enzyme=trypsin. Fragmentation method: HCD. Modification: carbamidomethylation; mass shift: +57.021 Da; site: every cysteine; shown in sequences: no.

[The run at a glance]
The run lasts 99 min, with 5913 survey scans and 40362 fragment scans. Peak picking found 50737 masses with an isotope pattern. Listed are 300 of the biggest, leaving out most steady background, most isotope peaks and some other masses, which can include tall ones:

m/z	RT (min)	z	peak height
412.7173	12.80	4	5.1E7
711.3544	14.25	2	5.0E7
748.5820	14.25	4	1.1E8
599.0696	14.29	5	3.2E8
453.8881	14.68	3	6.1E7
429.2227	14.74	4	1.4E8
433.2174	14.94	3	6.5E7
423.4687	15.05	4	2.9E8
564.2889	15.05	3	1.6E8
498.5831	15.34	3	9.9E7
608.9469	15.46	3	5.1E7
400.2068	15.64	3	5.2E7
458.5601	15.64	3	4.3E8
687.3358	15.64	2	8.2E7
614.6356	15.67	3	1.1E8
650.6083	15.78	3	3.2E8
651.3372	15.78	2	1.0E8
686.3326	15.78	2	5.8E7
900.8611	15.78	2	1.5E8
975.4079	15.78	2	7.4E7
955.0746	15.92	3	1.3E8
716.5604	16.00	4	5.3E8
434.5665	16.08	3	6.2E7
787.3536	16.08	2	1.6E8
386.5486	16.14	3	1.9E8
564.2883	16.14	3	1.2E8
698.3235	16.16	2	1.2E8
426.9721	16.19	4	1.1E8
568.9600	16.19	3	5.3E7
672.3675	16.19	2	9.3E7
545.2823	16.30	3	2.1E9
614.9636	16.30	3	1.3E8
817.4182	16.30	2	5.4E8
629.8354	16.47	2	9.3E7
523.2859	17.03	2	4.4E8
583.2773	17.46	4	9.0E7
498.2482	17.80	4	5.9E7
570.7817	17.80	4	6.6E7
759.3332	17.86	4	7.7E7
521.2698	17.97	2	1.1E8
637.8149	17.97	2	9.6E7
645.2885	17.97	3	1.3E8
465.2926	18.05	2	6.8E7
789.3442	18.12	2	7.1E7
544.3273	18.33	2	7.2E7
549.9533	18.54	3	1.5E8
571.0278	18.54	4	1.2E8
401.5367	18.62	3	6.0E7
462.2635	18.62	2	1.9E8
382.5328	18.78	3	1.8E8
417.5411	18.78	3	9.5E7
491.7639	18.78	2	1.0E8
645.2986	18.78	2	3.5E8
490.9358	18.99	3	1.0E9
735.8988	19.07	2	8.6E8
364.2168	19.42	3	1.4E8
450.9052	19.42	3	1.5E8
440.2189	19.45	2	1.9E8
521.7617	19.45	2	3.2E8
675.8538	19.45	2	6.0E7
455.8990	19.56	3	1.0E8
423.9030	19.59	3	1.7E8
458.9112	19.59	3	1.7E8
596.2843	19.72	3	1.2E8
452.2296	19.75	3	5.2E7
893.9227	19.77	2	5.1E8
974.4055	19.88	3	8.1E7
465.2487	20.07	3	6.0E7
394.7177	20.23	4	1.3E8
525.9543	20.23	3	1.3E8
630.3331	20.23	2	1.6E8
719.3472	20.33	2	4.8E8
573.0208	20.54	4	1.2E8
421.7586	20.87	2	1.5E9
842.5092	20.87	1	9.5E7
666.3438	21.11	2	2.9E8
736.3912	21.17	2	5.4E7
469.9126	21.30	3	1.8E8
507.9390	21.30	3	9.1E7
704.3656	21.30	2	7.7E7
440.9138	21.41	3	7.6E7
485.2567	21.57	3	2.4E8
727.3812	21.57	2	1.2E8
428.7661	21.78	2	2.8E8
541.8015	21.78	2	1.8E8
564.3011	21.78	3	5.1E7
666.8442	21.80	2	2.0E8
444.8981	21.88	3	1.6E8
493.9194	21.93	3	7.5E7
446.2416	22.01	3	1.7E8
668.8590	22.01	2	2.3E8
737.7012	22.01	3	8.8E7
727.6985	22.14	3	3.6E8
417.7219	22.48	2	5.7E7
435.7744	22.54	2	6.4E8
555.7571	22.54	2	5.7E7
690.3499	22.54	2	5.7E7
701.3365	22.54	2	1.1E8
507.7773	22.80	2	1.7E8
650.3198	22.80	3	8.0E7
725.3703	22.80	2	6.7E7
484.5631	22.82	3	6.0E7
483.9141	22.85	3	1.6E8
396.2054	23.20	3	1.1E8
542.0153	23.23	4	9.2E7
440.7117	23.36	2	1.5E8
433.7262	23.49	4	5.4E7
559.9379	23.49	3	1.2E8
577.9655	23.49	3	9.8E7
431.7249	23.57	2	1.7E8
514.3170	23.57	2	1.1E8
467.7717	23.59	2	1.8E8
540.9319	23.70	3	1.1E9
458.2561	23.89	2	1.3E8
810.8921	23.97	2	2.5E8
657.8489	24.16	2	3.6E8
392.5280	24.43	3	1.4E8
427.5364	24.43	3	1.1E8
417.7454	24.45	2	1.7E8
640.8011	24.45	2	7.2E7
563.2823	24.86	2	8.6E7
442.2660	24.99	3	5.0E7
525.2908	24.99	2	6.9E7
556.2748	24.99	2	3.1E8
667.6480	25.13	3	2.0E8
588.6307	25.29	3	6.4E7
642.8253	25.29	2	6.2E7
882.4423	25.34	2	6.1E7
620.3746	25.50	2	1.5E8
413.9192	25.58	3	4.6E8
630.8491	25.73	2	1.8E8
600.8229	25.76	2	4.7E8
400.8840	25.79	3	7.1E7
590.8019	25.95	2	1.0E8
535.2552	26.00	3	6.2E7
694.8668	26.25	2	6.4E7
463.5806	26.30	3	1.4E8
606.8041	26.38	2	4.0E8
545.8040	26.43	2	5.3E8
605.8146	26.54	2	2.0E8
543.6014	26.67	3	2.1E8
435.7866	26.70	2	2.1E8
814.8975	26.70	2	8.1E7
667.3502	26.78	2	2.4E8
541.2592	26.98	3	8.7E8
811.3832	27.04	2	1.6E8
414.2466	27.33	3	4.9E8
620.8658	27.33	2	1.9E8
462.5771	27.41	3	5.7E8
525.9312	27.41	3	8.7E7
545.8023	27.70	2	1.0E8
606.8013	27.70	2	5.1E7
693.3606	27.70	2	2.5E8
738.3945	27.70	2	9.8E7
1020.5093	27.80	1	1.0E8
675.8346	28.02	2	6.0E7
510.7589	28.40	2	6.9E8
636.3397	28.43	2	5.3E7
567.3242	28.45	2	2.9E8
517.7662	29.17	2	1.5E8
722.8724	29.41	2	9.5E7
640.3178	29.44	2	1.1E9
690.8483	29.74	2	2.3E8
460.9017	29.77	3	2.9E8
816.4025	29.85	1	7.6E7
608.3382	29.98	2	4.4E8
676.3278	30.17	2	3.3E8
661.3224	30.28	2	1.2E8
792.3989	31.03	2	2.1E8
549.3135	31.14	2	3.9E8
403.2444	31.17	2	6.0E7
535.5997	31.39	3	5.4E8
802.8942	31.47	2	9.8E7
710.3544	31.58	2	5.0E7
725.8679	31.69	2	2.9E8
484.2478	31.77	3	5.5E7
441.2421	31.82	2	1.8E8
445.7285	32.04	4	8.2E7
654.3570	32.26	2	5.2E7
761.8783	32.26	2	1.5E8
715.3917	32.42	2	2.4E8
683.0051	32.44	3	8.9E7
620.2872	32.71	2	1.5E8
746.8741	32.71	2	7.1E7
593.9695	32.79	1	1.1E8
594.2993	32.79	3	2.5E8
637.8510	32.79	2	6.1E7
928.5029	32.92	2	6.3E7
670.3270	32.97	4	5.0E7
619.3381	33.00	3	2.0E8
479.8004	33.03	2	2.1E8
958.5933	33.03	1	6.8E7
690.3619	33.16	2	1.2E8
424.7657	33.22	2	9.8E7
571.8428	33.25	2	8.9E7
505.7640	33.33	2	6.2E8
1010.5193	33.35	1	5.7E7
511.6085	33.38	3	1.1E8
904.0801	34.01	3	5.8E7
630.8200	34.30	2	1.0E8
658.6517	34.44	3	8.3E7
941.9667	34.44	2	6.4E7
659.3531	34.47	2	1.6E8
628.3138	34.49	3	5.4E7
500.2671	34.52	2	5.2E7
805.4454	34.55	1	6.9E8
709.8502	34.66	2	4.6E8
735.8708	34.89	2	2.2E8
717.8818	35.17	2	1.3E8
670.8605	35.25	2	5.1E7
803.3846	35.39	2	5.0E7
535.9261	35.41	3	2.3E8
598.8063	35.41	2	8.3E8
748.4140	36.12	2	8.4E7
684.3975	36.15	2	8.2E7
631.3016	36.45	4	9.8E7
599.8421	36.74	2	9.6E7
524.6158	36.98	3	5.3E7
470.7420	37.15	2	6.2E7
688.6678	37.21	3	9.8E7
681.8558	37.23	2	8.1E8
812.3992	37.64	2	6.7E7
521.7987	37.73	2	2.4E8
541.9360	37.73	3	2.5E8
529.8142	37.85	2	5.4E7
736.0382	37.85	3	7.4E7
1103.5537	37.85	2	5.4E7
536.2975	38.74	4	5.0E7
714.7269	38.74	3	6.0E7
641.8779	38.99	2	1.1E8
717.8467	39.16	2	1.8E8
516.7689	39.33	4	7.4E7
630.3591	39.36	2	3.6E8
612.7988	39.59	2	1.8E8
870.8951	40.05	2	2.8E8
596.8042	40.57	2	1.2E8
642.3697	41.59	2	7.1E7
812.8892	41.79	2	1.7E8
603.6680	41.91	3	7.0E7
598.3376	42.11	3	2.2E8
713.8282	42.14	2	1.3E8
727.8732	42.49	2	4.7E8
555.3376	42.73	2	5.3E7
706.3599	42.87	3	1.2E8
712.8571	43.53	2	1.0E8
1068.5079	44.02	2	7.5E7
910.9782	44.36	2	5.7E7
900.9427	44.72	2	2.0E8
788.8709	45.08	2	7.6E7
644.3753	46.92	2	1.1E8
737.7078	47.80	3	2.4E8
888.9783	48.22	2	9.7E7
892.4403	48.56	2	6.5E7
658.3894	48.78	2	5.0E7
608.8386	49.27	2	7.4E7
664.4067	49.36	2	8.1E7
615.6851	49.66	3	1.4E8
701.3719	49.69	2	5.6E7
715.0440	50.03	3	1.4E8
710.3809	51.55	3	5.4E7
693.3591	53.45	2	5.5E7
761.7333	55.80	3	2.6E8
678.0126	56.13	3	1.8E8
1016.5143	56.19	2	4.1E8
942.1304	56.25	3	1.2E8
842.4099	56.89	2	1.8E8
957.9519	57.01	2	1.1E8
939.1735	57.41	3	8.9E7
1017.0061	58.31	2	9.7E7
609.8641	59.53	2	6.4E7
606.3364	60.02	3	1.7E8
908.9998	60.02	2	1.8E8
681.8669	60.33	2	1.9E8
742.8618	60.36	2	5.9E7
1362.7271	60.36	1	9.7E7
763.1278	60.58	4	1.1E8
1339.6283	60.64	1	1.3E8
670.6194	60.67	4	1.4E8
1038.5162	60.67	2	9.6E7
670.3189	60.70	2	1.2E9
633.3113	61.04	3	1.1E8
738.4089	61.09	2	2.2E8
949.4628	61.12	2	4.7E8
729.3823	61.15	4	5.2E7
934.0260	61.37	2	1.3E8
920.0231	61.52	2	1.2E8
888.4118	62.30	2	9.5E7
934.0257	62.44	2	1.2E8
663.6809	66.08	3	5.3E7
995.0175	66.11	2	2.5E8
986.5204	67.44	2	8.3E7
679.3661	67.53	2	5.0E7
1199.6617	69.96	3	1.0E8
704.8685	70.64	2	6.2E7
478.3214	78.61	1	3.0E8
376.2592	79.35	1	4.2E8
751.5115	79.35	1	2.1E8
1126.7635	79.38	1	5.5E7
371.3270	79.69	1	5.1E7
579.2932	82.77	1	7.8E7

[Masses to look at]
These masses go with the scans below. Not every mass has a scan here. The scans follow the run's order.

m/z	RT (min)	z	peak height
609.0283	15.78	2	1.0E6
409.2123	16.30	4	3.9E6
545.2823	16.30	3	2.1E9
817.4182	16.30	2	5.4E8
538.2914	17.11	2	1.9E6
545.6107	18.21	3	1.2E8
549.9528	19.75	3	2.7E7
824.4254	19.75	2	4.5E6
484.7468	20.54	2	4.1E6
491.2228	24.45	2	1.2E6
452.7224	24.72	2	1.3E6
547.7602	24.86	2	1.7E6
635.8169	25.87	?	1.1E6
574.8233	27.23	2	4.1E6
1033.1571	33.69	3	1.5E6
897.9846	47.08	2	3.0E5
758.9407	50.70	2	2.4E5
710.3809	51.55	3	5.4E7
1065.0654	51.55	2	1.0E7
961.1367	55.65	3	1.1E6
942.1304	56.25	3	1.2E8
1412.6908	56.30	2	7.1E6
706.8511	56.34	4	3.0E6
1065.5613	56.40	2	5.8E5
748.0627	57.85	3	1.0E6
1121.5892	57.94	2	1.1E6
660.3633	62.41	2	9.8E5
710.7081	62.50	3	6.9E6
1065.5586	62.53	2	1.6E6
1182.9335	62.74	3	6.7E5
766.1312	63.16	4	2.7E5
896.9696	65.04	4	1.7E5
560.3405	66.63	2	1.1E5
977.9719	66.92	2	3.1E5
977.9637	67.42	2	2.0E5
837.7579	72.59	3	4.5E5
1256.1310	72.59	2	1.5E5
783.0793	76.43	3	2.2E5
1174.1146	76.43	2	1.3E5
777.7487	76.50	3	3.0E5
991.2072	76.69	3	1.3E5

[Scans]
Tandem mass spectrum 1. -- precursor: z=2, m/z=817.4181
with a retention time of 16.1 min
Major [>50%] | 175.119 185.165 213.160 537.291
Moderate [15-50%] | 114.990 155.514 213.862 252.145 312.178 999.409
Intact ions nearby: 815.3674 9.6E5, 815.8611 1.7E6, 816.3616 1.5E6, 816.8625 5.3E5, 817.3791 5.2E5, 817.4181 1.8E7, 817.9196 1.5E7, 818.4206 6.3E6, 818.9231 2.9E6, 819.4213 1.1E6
Peptide call: VLLEQQEQEPQHR (strong, 90%)
Interpreted peaks:
y1: 175.119
y2: 312.178
y4: 537.291
b2: 213.160
a2: 185.165

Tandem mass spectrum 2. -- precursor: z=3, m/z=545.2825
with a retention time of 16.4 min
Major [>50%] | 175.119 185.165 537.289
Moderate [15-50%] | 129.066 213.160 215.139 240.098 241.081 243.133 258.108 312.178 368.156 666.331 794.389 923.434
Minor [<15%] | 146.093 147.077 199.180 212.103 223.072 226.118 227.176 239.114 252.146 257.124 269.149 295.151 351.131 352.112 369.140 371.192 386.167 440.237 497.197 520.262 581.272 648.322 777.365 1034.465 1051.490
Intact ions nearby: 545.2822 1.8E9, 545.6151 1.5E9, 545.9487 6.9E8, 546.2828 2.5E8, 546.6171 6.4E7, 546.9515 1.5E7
Same neutral mass as scan 1, in a different charge state and at about the same time. The peaks in common include scan 1's b2, y1, y2 and y4.
Peptide call: VLLEQQEQEPQHR (very strong, 99%)
Interpreted peaks:
y1: 175.119
y2: 312.178
y3: 440.237
y4: 537.289
y4++: 269.149
y5: 666.331
y6: 794.389
y7: 923.434
y8: 1051.490
b2: 213.160
y2-NH3: 295.151
y4-NH3: 520.262
y5-H2O: 648.322
y6-NH3: 777.365
y8-NH3: 1034.465
y9-H2O++: 581.272
a2: 185.165
int LL-CO: 199.180
int LE-CO: 215.139
int PQ: 226.118
int LL: 227.176
int EQ-H2O: 240.098
int LE: 243.133
int QQ: 257.124
int EQ: 258.108
int EQQ-H2O: 368.156
int LEQ: 371.192
int EQQ: 386.167

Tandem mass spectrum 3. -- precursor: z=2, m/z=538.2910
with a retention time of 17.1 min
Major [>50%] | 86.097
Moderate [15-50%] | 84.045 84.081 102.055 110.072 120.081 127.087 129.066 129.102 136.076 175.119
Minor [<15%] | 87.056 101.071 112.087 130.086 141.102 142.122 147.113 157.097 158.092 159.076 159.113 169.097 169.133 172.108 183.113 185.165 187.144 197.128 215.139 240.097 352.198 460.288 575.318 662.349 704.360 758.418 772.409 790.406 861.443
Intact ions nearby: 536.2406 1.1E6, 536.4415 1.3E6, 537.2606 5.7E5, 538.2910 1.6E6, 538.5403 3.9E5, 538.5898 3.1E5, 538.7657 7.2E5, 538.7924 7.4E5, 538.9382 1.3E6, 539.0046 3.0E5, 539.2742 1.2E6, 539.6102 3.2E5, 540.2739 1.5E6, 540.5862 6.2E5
Peptide call: LTAGASVVSDR (very strong, 99%)
Interpreted peaks:
y1: 175.119
y5: 575.318
y6: 662.349
y8: 790.406
y9: 861.443
b2: 215.139
y1-NH3: 158.092
b2-H2O: 197.128
a2: 187.144
imm L/I: 86.097
imm R-NH3: 112.087

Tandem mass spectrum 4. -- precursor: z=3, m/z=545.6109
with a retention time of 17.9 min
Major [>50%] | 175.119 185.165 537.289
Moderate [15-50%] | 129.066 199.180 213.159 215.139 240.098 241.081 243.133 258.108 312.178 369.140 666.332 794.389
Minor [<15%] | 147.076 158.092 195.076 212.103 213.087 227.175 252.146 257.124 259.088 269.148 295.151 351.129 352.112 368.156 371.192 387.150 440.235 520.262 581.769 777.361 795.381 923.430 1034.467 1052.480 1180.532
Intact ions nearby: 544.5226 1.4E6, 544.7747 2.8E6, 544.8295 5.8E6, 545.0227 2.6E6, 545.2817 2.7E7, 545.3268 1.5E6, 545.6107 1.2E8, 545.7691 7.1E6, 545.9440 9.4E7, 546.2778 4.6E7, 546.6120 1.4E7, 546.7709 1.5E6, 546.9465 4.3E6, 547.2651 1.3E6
Compared with scan 2, this peptide measures about 0.99 Da heavier. The peaks in common include scan 2's y1, y2, y3, y4, y4++, y5, y6 and y7. Shifted by that mass: scan 2's y8 to 1052.480.
Peptide call: VLLEQQ(deam)EQEPQHR (strong, 85%) / VLLEQ(deam)QEQEPQHR (very weak, 10%)
Interpreted peaks for the first candidate:
y1: 175.119
y2: 312.178
y3: 440.235
y4: 537.289
y4++: 269.148
y5: 666.332
y6: 794.389
y7: 923.430
y8: 1052.480
y9: 1180.532
b2: 213.159
y1-NH3: 158.092
y2-NH3: 295.151
y4-NH3: 520.262
y6-NH3: 777.361
y8-H2O: 1034.467
y9-H2O++: 581.769
a2: 185.165
int LL-CO: 199.180
int LE-CO: 215.139
int LL: 227.175
int EQ-H2O: 240.098
int LE: 243.133
int EQ: 258.108
int EQQ(deam)-H2O: 369.140
int LEQ: 371.192
int EQQ(deam): 387.150

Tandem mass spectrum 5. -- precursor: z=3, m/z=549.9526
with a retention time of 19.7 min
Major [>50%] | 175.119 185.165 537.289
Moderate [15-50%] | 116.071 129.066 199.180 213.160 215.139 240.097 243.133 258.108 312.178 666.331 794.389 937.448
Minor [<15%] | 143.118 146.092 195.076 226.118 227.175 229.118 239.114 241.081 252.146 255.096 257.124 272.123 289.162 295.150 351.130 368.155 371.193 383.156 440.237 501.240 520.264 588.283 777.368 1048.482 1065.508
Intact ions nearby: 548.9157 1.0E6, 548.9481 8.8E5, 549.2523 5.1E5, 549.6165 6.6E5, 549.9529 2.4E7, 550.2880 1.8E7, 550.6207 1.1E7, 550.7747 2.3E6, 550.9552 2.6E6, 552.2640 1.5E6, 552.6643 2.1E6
Compared with scan 2, the neutral mass is about 14.01 Da heavier. Recurring here: that scan's b2, y1, y2, y3, y4, y5 and y6. Moved by the same mass: scan 2's y7 to 937.448, y8 to 1065.508.
Peptide call: VLLEQQE(me)QEPQHR (strong, 90%)
Interpreted peaks:
y1: 175.119
y2: 312.178
y3: 440.237
y4: 537.289
y5: 666.331
y6: 794.389
y7: 937.448
y8: 1065.508
b2: 213.160
y2-NH3: 295.150
y4-NH3: 520.264
y6-NH3: 777.368
y8-NH3: 1048.482
y9-H2O++: 588.283
a2: 185.165
int LL-CO: 199.180
int LE-CO: 215.139
int PQ: 226.118
int LL: 227.175
int EQ-H2O: 240.097
int LE: 243.133
int QQ: 257.124
int EQ: 258.108
int QE(me): 272.123
int LEQ: 371.193

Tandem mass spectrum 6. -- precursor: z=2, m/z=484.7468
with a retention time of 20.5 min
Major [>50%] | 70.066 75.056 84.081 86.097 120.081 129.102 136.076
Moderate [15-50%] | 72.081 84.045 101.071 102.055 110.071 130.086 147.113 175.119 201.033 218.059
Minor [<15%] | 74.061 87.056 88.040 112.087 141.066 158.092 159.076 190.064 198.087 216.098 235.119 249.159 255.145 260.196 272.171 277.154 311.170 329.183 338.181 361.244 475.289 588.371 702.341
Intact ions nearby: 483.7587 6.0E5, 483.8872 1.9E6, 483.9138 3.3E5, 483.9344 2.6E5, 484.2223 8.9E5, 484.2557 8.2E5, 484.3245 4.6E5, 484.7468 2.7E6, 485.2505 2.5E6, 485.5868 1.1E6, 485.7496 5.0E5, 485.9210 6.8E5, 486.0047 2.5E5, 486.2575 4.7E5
Peptide call: GCYINTLK (very strong, 99%)
Interpreted peaks:
y1: 147.113
y2: 260.196
y3: 361.244
y4: 475.289
y5: 588.371
b2: 218.059
y1-H2O: 129.102
y1-NH3: 130.086
a2: 190.064
int INT-H2O: 311.170
int INT: 329.183
imm T: 74.061
imm K-NH3: 84.081
imm L/I: 86.097
imm N: 87.056
imm Y: 136.076

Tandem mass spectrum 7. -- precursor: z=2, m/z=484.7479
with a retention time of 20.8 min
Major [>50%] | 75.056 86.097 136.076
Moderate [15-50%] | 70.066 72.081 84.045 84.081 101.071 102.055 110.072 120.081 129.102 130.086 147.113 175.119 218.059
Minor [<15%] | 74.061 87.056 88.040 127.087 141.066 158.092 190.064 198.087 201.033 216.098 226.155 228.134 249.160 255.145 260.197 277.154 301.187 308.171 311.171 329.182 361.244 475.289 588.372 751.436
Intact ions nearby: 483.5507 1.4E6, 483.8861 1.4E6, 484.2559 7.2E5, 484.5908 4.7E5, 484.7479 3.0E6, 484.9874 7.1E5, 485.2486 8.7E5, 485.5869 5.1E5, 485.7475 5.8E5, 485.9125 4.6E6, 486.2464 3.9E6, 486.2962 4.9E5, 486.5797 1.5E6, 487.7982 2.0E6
Same precursor as scan 6 and at about the same time. Shared peaks include that scan's b2, y1, y2, y3, y4 and y5.
Peptide call: GCYINTLK (very strong, 99%)
Interpreted peaks:
y1: 147.113
y2: 260.197
y3: 361.244
y4: 475.289
y5: 588.372
y6: 751.436
b2: 218.059
y1-H2O: 129.102
y1-NH3: 130.086
a2: 190.064
int INT-H2O: 311.171
int INT: 329.182
imm T: 74.061
imm K-NH3: 84.081
imm L/I: 86.097
imm N: 87.056
imm Y: 136.076

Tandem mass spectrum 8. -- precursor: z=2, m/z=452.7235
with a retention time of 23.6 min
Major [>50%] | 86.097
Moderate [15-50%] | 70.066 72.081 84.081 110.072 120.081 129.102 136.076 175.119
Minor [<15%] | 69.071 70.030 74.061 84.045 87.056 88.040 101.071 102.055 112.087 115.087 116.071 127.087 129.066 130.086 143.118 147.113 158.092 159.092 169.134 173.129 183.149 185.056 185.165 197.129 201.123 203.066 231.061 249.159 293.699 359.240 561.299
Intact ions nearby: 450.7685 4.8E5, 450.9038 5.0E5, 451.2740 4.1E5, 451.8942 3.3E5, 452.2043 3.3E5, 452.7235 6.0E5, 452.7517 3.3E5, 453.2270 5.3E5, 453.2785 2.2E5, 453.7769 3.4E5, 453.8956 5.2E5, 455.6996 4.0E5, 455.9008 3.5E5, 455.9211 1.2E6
Peptide call: DDISDIAR (strong, 95%)
Interpreted peaks:
y1: 175.119
y3: 359.240
y5: 561.299
b2: 231.061
y1-NH3: 158.092
a1: 88.040
a2: 203.066
imm L/I: 86.097
imm R-NH3: 112.087

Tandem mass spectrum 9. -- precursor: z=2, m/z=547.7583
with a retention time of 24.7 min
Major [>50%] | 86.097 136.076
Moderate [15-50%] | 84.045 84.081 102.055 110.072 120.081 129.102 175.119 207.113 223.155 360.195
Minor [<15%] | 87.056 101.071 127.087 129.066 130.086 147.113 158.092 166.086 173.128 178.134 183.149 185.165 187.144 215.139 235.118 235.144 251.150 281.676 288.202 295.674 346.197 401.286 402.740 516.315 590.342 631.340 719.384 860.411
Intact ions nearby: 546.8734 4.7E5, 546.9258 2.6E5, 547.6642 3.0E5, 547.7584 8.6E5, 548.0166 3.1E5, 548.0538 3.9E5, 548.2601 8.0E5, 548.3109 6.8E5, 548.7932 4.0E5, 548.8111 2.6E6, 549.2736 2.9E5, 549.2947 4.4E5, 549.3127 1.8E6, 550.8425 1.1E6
Peptide call: AYNDDDLIR (very strong, 99%)
Interpreted peaks:
y1: 175.119
y2: 288.202
y3: 401.286
y4: 516.315
y5: 631.340
y7: 860.411
y1-NH3: 158.092
a2: 207.113
imm L/I: 86.097
imm N: 87.056
imm Y: 136.076

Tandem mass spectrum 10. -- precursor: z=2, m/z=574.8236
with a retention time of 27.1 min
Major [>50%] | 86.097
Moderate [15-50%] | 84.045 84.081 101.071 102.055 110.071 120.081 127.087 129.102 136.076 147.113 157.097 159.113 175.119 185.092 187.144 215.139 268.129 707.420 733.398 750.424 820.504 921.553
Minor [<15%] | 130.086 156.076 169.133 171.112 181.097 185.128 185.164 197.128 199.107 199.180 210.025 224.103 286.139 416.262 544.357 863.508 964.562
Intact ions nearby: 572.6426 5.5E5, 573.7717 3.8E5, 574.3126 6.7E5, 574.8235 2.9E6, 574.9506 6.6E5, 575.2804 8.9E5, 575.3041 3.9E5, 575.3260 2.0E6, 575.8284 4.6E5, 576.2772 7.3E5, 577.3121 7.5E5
Peptide call: SPTLYK(carb)QLR (very weak, 25%)
Interpreted peaks:
y1: 175.119
y3: 416.262
y5: 750.424
y6: 863.508
y7: 964.562
b2: 185.092
b3: 286.139
b3-H2O: 268.129
a2: 157.097
int PT-CO: 171.112
int PT-H2O: 181.097
int TL-CO: 187.144
int TL-H2O: 197.128
int PT: 199.107
int TL: 215.139
imm Q-NH3: 84.045
imm L/I: 86.097
imm Q: 101.071
imm Y: 136.076

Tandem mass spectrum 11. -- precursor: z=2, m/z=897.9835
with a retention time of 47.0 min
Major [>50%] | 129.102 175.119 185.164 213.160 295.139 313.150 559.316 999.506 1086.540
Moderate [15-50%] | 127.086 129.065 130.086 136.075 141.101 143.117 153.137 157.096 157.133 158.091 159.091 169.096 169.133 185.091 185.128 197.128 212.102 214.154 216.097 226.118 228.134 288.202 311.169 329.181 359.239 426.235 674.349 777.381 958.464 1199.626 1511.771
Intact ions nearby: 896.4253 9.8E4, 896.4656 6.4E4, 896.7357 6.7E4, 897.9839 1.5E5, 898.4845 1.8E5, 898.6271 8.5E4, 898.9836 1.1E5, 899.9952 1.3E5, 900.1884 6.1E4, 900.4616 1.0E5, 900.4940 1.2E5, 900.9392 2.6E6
Peptide call: IVAPSQISPVEDAEALR (very strong, 99%)
Interpreted peaks:
y1: 175.119
y2: 288.202
y3: 359.239
y5: 559.316
y6: 674.349
y9: 999.506
y10: 1086.540
y11: 1199.626
y14: 1511.771
b2: 213.160
y1-NH3: 158.091
a2: 185.164
int AP-CO: 141.101
int PS-CO: 157.096
int AL-CO: 157.133
int AP: 169.096
int PV-CO: 169.133
int PS: 185.091
int AL: 185.128
int PV: 197.128
int SQ: 216.097
int PSQ-H2O: 295.139
int SQI-H2O: 311.169
int PSQ: 313.150
int SQI: 329.181
int PSQI: 426.235

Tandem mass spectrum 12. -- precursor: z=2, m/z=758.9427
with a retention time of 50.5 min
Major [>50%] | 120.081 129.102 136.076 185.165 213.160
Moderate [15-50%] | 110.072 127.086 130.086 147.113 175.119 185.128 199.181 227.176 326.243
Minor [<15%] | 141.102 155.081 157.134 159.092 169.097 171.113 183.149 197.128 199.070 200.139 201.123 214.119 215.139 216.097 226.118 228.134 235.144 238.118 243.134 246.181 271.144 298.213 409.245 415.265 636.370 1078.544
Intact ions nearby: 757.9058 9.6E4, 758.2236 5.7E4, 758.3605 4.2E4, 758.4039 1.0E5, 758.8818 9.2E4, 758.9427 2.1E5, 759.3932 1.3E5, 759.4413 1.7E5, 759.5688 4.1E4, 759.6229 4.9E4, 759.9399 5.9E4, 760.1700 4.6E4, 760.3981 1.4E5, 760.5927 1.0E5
Peptide call: VIILGDGNVAGVYVK (very strong, 99%)
Interpreted peaks:
y1: 147.113
y2: 246.181
y3: 409.245
y6: 636.370
y11: 1078.544
b2: 213.160
b3: 326.243
y1-H2O: 129.102
y1-NH3: 130.086
a2: 185.165
int LG: 171.113
int II-CO: 199.181
int NV: 214.119
int II: 227.176
int VAG: 228.134
imm Y: 136.076

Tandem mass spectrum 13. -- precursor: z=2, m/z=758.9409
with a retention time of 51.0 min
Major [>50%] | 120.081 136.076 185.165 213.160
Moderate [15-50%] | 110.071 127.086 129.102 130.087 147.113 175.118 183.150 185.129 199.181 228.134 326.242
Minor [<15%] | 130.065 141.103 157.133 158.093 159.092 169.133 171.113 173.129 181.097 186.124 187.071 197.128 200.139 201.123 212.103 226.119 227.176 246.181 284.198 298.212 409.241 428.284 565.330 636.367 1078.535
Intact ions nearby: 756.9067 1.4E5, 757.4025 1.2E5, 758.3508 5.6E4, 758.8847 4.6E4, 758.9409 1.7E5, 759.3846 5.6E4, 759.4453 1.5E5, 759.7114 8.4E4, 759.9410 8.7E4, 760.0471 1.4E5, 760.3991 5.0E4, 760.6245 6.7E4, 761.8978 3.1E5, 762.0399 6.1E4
The same precursor as scan 12. Recurring here: that scan's b2, b3, y1, y2, y3, y6 and y11.
Peptide call: VIILGDGNVAGVYVK (strong, 95%)
Interpreted peaks:
y1: 147.113
y2: 246.181
y3: 409.241
y5: 565.330
y6: 636.367
y11: 1078.535
b2: 213.160
b3: 326.242
y1-H2O: 129.102
y1-NH3: 130.087
a2: 185.165
int LG: 171.113
int II-CO: 199.181
int II: 227.176
int VAG: 228.134
imm Y: 136.076

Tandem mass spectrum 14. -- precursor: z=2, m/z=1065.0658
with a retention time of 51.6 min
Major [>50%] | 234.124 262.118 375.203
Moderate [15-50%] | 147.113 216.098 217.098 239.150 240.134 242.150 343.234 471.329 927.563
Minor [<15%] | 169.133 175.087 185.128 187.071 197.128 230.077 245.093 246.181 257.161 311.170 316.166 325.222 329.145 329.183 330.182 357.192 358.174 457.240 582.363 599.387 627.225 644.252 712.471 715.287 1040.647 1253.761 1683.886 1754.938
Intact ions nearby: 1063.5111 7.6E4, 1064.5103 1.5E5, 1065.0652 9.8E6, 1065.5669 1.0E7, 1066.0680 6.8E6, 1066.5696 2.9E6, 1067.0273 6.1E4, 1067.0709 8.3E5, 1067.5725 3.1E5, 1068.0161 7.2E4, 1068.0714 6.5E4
Peptide call: NFLAGEEDNVISQIQKPVK (very strong, 99%)
Interpreted peaks:
y1: 147.113
y2: 246.181
y3: 343.234
y4: 471.329
y5: 599.387
y6: 712.471
y8: 927.563
y9: 1040.647
y11: 1253.761
y15: 1683.886
y16: 1754.938
b2: 262.118
b3: 375.203
y3-H2O: 325.222
y5-NH3: 582.363
b2-NH3: 245.093
b3-H2O: 357.192
b3-NH3: 358.174
a2: 234.124
int PV-CO: 169.133
int LA: 185.128
int GE: 187.071
int PV: 197.128
int SQ: 216.098
int DN: 230.077
int QI: 242.150
int QK: 257.161
int ISQ-H2O: 311.170
int DNV: 329.145
int ISQ: 329.183
int SQIQ: 457.240

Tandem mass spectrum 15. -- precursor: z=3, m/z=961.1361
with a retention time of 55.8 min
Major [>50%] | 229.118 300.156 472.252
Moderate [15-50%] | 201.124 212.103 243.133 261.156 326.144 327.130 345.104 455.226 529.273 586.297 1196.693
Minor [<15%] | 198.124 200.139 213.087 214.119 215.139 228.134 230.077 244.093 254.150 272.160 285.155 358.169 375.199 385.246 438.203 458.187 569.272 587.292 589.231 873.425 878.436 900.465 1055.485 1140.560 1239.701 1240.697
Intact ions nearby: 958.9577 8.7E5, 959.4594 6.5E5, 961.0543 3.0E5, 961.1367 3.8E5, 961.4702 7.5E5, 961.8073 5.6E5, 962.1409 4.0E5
Peptide call: unknown

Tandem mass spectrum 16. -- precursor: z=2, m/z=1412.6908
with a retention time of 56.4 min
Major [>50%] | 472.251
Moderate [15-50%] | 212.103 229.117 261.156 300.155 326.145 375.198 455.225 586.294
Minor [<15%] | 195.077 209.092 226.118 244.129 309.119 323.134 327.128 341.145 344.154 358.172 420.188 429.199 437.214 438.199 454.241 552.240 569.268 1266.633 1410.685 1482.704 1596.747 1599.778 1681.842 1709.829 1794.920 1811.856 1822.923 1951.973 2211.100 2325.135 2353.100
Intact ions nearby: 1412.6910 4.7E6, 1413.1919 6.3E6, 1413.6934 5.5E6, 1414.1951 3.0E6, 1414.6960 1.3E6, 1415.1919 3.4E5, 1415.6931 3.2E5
Peptide call: LDALEPDNRIESEGGLIETWNPNNK (very strong, 98%)
Interpreted peaks:
y2: 261.156
y3: 375.198
y4: 472.251
y5: 586.294
b2: 229.117
b3: 300.155
b11: 1266.633
b13: 1482.704
b15: 1596.747
b16: 1709.829
b17: 1822.923
b18: 1951.973
y2-NH3: 244.129
y3-NH3: 358.172
y4-H2O: 454.241
y4-NH3: 455.225
y5-NH3: 569.268
a16: 1681.842
a17: 1794.920
int NP: 212.103
int NPN: 326.145
int PDN: 327.128
int DALE: 429.199

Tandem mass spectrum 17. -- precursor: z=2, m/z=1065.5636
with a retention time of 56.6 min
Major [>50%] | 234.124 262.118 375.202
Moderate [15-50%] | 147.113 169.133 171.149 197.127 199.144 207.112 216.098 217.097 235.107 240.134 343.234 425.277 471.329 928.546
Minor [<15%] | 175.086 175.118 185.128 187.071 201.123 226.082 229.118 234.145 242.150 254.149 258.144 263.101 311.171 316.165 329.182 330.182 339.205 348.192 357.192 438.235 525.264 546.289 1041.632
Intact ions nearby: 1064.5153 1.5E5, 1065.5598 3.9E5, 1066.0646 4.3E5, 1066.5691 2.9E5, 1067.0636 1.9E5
Peptide call: NFLAGEEDNVISQIQ(deam)KPVK (weak, 45%) / NFLAGEEDNVISQ(deam)IQKPVK (very weak, 35%)
Interpreted peaks for the first candidate:
y1: 147.113
y3: 343.234
y4: 471.329
y8: 928.546
y9: 1041.632
b2: 262.118
b3: 375.202
b3-H2O: 357.192
a2: 234.124
int PV-CO: 169.133
int LA: 185.128
int GE: 187.071
int PV: 197.127
int IS: 201.123
int SQ: 216.098
int QI: 242.150
int Q(deam)K: 258.144
int ISQ-H2O: 311.171
int ISQ: 329.182

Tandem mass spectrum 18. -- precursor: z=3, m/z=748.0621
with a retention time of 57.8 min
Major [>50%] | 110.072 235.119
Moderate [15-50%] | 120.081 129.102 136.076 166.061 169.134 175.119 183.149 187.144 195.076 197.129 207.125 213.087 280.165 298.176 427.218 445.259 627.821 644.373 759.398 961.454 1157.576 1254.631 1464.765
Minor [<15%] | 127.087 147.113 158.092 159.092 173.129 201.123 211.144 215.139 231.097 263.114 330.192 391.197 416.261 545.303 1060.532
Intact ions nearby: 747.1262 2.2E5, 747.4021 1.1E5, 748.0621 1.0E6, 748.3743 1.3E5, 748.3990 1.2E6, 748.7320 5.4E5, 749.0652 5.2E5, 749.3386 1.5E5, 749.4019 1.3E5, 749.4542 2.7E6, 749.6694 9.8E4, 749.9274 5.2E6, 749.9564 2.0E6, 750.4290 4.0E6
Peptide call: (ac)-STLTVPHPLPPVSDDVEQLR (very strong, 99%)
Interpreted peaks:
y1: 175.119
y3: 416.261
y4: 545.303
y5: 644.373
y6: 759.398
y8: 961.454
y9: 1060.532
y10: 1157.576
y11: 1254.631
y11++: 627.821
y13: 1464.765
b2: 231.097
y1-NH3: 158.092
b2-H2O: 213.087
b4-H2O: 427.218
int VP-CO: 169.134
int TV-CO: 173.129
int PL-CO: 183.149
int TL-CO: 187.144
int VP: 197.129
int TV: 201.123
int PH-CO: 207.125
int PL: 211.144
int TL: 215.139
int PH: 235.119
int TVP-H2O: 280.165
int TVP: 298.176
imm H: 110.072

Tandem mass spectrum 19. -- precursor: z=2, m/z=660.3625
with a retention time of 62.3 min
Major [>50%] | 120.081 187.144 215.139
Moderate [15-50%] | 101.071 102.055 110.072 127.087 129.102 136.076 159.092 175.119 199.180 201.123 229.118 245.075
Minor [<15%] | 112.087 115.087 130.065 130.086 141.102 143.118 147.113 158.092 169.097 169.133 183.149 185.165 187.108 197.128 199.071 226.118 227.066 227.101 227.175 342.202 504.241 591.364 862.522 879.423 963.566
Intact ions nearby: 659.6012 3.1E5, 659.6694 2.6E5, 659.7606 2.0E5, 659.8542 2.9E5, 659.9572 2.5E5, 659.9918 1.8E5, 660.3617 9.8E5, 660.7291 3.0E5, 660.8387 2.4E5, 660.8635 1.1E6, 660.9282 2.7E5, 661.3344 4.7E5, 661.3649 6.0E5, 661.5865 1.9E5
Peptide call: TLIIDLFNQDK (strong, 90%)
Interpreted peaks:
y1: 147.113
y4: 504.241
y7: 879.423
b2: 215.139
y1-H2O: 129.102
y1-NH3: 130.086
b2-H2O: 197.128
a2: 187.144
int IID: 342.202
imm Q: 101.071
imm F: 120.081

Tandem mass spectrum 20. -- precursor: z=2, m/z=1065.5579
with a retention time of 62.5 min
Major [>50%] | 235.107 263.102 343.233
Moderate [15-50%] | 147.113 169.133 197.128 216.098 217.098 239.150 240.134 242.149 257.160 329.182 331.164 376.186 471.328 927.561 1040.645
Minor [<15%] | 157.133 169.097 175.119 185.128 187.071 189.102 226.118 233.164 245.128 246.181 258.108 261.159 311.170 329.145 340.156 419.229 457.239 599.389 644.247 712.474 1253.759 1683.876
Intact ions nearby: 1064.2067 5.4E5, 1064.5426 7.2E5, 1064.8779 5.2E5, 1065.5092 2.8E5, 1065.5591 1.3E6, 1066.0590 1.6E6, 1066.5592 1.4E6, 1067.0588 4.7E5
Compared with scan 14, the neutral mass is about 0.98 Da heavier. Shared peaks include that scan's y3, y4, y5, y6, y8, y9, y11 and y15. Moved by the same mass: scan 14's b2 to 263.102, b3 to 376.186.
Peptide call: N(deam)FLAGEEDNVISQIQKPVK (strong, 95%)
Interpreted peaks:
y1: 147.113
y2: 246.181
y3: 343.233
y4: 471.328
y5: 599.389
y6: 712.474
y8: 927.561
y9: 1040.645
y11: 1253.759
y15: 1683.876
b2: 263.102
b3: 376.186
a2: 235.107
int LA-CO: 157.133
int PV-CO: 169.133
int LA: 185.128
int GE: 187.071
int PV: 197.128
int SQ: 216.098
int FL-CO: 233.164
int QI: 242.149
int QK: 257.160
int AGE: 258.108
int FL: 261.159
int ISQ-H2O: 311.170
int DNV: 329.145
int ISQ: 329.182
int SQIQ: 457.239

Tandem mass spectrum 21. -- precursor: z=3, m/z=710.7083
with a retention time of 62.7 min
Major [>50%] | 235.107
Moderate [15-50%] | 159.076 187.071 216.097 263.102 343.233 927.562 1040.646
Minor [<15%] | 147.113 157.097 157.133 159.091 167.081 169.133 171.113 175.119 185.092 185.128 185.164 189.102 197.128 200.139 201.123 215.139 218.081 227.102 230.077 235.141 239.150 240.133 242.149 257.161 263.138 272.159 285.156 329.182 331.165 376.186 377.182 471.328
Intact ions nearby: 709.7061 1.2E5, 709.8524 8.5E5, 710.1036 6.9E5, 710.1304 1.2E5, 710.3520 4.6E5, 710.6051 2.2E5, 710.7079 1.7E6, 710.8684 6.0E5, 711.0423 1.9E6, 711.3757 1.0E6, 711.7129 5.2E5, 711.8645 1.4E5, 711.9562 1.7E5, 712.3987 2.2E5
The same neutral mass as scan 20, at another charge and at about the same time. Shared peaks include scan 20's b2, b3, y1, y3, y4, y8 and y9.
Peptide call: N(deam)FLAGEEDNVISQIQKPVK (strong, 85%)
Interpreted peaks:
y1: 147.113
y3: 343.233
y4: 471.328
y8: 927.562
y9: 1040.646
b2: 263.102
b3: 376.186
a2: 235.107
int LA-CO: 157.133
int GE-CO: 159.076
int PV-CO: 169.133
int LA: 185.128
int GE: 187.071
int PV: 197.128
int IS: 201.123
int SQ: 216.097
int DN: 230.077
int QI: 242.149
int QK: 257.161
int ISQ: 329.182

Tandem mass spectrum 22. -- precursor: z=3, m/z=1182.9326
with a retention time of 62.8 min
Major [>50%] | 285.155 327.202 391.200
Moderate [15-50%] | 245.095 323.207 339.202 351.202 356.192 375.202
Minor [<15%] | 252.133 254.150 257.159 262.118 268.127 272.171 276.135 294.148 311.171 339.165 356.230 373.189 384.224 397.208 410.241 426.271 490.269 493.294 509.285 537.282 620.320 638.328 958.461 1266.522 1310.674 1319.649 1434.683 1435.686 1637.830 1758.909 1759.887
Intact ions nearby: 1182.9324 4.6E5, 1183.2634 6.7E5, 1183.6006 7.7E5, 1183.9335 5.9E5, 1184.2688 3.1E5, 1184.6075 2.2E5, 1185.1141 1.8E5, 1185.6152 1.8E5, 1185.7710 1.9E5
Peptide call: NFLAGEEDN(deam)VISQIQKPVKDLTFPGSAQEVDR picked at isotope +1 (very weak, 35%) / NFLAGEEDNVISQIQ(deam)KPVKDLTFPGSAQEVDR picked at isotope +1 (very weak, 10%) / NFLAGEEDNVISQ(deam)IQKPVKDLTFPGSAQEVDR picked at isotope +1 (very weak, 10%) / NFLAGEEDNVISQIQKPVKDLTFPGSAQEVDR picked at isotope +2 (very weak, 5%)
Interpreted peaks for the first candidate:
y9: 958.461
y12: 1319.649
y13: 1434.683
y16: 1758.909
b2: 262.118
b3: 375.202
b2-NH3: 245.095
y13 iso1: 1435.686

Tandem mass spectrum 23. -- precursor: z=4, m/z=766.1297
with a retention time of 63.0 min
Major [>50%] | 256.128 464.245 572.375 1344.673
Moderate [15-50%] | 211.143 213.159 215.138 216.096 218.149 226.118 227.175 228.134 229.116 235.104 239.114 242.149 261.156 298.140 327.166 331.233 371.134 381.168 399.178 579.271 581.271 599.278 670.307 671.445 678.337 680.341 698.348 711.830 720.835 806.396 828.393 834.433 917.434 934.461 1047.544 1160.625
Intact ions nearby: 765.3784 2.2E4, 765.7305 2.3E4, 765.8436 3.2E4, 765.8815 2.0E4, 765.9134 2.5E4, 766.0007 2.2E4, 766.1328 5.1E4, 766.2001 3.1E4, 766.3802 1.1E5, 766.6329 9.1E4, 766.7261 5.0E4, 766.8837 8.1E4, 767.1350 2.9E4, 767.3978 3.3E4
Peptide call: NFHGTVDAFHVNTVDTTGAGDSFVGALLAK (weak, 60%)
Interpreted peaks:
y2: 218.149
y3: 331.233
y6: 572.375
y7: 671.445
b3: 399.178
b12++: 670.307
b13++: 720.835
b3-H2O: 381.168
b13-H2O++: 711.830
int VGA: 228.134
int GAL: 242.149

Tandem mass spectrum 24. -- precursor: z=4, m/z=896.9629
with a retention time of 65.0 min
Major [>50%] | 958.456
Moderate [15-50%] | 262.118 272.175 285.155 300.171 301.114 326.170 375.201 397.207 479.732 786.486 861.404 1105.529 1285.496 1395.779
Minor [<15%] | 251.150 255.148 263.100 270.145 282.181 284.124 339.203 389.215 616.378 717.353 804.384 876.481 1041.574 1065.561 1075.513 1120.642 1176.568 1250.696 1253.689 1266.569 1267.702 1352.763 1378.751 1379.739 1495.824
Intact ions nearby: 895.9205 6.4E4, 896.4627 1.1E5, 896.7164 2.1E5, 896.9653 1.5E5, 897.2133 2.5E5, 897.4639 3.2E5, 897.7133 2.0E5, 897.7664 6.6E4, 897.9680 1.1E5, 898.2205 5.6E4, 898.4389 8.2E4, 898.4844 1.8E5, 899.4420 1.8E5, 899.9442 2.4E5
Peptide call: no reliable match

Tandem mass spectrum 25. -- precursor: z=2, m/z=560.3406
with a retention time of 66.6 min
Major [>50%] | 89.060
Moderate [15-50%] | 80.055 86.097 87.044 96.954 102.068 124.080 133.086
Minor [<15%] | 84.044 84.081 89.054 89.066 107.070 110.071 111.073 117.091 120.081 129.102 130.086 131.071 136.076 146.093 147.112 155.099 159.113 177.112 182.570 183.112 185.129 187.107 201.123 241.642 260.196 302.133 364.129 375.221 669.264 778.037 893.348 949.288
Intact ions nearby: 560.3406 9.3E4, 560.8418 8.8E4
Peptide call: none found

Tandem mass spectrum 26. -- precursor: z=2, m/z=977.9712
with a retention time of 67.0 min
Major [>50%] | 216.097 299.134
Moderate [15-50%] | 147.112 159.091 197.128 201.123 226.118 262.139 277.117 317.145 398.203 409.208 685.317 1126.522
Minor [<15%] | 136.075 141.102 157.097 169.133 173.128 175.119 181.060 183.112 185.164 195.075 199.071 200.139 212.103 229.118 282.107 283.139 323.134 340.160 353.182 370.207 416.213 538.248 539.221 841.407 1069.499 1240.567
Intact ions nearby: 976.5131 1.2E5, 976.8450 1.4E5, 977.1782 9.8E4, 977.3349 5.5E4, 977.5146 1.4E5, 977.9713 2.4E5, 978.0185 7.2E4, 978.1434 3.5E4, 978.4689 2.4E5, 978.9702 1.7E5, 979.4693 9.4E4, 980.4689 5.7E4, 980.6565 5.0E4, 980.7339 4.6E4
Peptide call: SQTVIWNGPMGVFEFDK (very strong, 99%)
Interpreted peaks:
y1: 147.112
y2: 262.139
y3: 409.208
y4: 538.248
y5: 685.317
y7: 841.407
y9: 1069.499
y10: 1126.522
y11: 1240.567
b2: 216.097
b3: 317.145
b4: 416.213
b2-NH3: 199.071
b3-H2O: 299.134
b4-H2O: 398.203
int GV: 157.097
int TV-CO: 173.128
int TV-H2O: 183.112
int TV: 201.123
int FE: 277.117
imm W: 159.091

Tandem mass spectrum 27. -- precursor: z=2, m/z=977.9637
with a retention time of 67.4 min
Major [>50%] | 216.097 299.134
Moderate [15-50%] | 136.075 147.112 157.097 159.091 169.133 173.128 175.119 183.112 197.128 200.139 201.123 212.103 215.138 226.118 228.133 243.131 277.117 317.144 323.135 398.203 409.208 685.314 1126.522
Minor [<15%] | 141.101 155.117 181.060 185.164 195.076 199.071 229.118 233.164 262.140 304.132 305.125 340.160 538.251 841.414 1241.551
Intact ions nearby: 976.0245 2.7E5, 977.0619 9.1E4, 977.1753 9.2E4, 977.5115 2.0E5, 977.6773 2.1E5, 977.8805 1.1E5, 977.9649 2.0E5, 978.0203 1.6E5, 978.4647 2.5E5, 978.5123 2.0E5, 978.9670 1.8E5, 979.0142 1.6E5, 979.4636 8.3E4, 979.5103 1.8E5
Same precursor as scan 26 and at about the same time. The peaks in common include scan 26's b3, y1, y2, y3, y4, y5, y7 and y10.
Peptide call: SQTVIWNGPMGVFEFDK (strong, 90%)
Interpreted peaks:
y1: 147.112
y2: 262.140
y3: 409.208
y4: 538.251
y5: 685.314
y7: 841.414
y10: 1126.522
b2: 216.097
b3: 317.144
b2-NH3: 199.071
b3-H2O: 299.134
b4-H2O: 398.203
int GV: 157.097
int TV-CO: 173.128
int TV-H2O: 183.112
int TV: 201.123
int FE: 277.117
imm W: 159.091

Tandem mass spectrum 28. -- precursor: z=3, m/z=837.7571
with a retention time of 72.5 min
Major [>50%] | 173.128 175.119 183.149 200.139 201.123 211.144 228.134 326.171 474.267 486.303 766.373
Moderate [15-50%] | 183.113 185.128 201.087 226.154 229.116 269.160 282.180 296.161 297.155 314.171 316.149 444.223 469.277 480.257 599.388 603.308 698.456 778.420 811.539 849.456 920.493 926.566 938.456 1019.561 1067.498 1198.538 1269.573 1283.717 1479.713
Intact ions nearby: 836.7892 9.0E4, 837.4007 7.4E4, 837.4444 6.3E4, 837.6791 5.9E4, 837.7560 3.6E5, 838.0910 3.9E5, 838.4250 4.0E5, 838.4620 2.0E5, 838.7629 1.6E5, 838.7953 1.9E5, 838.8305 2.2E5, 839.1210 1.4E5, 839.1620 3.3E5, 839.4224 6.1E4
Peptide call: NLSFIEAASVPLAMETAYEGLER (strong, 90%)
Interpreted peaks:
y1: 175.119
y4: 474.267
y5: 603.308
y6: 766.373
y8: 938.456
y9: 1067.498
y10: 1198.538
y11: 1269.573
y13: 1479.713
b2: 228.134
b3-H2O: 297.155
b4-H2O: 444.223
a2: 200.139
int PLA: 282.180
int IEA-H2O: 296.161
int IEA: 314.171
Further peaks fit a co-eluting peptide: LAGTSSVINNLPLDVVAATFNLQR [z=3] - b2 185.128, y6 778.420, y7 849.456, y8 920.493, y9 1019.561

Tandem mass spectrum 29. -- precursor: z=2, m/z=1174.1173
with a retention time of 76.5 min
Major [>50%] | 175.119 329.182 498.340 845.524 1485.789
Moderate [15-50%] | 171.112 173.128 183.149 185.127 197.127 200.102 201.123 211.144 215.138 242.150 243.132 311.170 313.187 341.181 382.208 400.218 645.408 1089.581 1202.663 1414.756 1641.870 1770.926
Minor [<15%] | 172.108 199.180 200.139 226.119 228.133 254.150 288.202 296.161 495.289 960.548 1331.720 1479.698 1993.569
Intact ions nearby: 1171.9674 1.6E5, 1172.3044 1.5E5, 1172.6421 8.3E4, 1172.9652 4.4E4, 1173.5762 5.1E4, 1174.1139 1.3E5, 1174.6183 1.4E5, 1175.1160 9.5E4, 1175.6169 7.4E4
Peptide call: SIQALEGVAM(ox)ELEDSLFPLLR (very strong, 99%)
Interpreted peaks:
y1: 175.119
y2: 288.202
y4: 498.340
y5: 645.408
y7: 845.524
y8: 960.548
y11: 1331.720
b2: 201.123
b3: 329.182
b4: 400.218
y12-CH4SO: 1414.756
y13-CH4SO: 1485.789
y16-CH4SO: 1770.926
b3-H2O: 311.170
b4-H2O: 382.208
b5-H2O: 495.289
a2: 173.128
int VA: 171.112
int QA-CO: 172.108
int PL-CO: 183.149
int AL: 185.127
int QA: 200.102
int PL: 211.144
int LE-CO: 215.138
int GVA: 228.133
int IQ: 242.150
int LE: 243.132
int IQA: 313.187

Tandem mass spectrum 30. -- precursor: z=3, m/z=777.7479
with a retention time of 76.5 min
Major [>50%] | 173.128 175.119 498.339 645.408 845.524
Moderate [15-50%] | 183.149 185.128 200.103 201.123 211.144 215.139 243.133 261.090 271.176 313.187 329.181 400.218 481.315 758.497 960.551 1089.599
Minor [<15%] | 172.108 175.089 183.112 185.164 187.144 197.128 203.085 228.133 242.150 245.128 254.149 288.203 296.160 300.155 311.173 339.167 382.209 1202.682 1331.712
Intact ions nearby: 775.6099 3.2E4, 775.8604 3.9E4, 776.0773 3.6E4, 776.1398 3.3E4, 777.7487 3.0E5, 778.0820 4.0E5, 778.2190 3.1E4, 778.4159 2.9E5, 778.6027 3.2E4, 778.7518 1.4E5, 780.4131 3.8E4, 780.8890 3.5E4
Relative to scan 29, the neutral mass is about 16.00 Da lighter. The peaks in common include that scan's b4, y1, y2, y4, y5, y7, y8 and y11.
Peptide call: SIQALEGVAMELEDSLFPLLR (very strong, 99%)
Interpreted peaks:
y1: 175.119
y2: 288.203
y4: 498.339
y5: 645.408
y6: 758.497
y7: 845.524
y8: 960.551
y9: 1089.599
y10: 1202.682
y11: 1331.712
b2: 201.123
b3: 329.181
b4: 400.218
y2-NH3: 271.176
y4-NH3: 481.315
b2-H2O: 183.112
b3-H2O: 311.173
b4-H2O: 382.209
a2: 173.128
int QA-CO: 172.108
int AM-CO: 175.089
int PL-CO: 183.149
int AL: 185.128
int QA: 200.103
int AM: 203.085
int PL: 211.144
int LE-CO: 215.139
int GVA: 228.133
int IQ: 242.150
int LE: 243.133
int FP: 245.128
int ME: 261.090
int LEG: 300.155
int IQA: 313.187

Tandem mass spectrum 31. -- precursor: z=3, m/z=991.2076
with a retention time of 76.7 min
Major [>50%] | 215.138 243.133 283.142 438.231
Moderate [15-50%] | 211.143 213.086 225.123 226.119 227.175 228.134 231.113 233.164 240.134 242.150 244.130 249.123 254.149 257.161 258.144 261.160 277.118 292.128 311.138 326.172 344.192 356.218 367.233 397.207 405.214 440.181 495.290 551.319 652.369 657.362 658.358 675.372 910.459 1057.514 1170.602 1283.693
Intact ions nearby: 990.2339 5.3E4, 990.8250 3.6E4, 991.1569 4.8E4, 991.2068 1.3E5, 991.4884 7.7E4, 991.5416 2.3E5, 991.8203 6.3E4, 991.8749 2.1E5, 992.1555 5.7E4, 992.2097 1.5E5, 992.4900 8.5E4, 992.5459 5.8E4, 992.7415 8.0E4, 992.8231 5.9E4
Peptide call: ELLFTAPGVLQYLSGVILFEETLYQK (strong, 90%)
Interpreted peaks:
y3: 438.231
y4: 551.319
y5: 652.369
y7: 910.459
y8: 1057.514
y9: 1170.602
y10: 1283.693
b2: 243.133
b3: 356.218
b6: 675.372
y2-H2O: 257.161
y2-NH3: 258.144
b2-H2O: 225.123
b6-H2O: 657.362
a2: 215.138
int APG: 226.119
int LL: 227.175
int FT-H2O: 231.113
int LF-CO: 233.164
int LQ: 242.150
int SGV: 244.130
int FT: 249.123
int PGV: 254.149
int LF: 261.160
int FE: 277.118
int QY: 292.128
int PGVL: 367.233
int LQY: 405.214
int PGVLQ: 495.290
int PGVLQY: 658.358

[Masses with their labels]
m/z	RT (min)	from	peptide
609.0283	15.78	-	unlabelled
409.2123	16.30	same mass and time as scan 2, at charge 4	VLLEQQEQEPQHR
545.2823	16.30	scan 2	VLLEQQEQEPQHR
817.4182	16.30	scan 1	VLLEQQEQEPQHR
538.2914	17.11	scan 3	LTAGASVVSDR
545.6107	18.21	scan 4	VLLEQQ(deam)EQEPQHR (site uncertain)
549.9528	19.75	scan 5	VLLEQQE(me)QEPQHR
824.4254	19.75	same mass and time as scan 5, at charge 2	VLLEQQE(me)QEPQHR
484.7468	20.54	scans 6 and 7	GCYINTLK
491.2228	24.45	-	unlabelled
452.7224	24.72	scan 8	DDISDIAR
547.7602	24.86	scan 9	AYNDDDLIR
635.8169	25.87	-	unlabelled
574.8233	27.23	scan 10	SPTLYK(carb)QLR (only a guess)
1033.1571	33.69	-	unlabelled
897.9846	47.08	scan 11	IVAPSQISPVEDAEALR
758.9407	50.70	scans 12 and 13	VIILGDGNVAGVYVK
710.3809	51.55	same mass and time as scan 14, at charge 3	NFLAGEEDNVISQIQKPVK
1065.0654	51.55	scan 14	NFLAGEEDNVISQIQKPVK
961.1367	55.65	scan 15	unlabelled
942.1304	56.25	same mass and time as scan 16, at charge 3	LDALEPDNRIESEGGLIETWNPNNK
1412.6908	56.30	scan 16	LDALEPDNRIESEGGLIETWNPNNK
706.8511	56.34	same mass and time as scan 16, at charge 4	LDALEPDNRIESEGGLIETWNPNNK
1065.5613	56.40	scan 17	NFLAGEEDNVISQIQ(deam)KPVK (site uncertain)
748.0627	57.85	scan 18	(ac)-STLTVPHPLPPVSDDVEQLR
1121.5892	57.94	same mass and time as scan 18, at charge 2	(ac)-STLTVPHPLPPVSDDVEQLR
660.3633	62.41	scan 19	TLIIDLFNQDK
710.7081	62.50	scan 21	N(deam)FLAGEEDNVISQIQKPVK
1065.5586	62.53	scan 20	N(deam)FLAGEEDNVISQIQKPVK
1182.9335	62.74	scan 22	NFLAGEEDN(deam)VISQIQKPVKDLTFPGSAQEVDR picked at isotope +1 (only a guess)
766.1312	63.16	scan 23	NFHGTVDAFHVNTVDTTGAGDSFVGALLAK (uncertain)
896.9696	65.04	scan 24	unlabelled
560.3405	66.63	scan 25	unlabelled
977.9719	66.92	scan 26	SQTVIWNGPMGVFEFDK
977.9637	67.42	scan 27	SQTVIWNGPMGVFEFDK
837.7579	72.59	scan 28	NLSFIEAASVPLAMETAYEGLER
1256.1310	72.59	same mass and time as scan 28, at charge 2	NLSFIEAASVPLAMETAYEGLER
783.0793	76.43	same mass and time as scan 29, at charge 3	SIQALEGVAM(ox)ELEDSLFPLLR
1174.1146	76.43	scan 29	SIQALEGVAM(ox)ELEDSLFPLLR
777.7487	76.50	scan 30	SIQALEGVAMELEDSLFPLLR
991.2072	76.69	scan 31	ELLFTAPGVLQYLSGVILFEETLYQK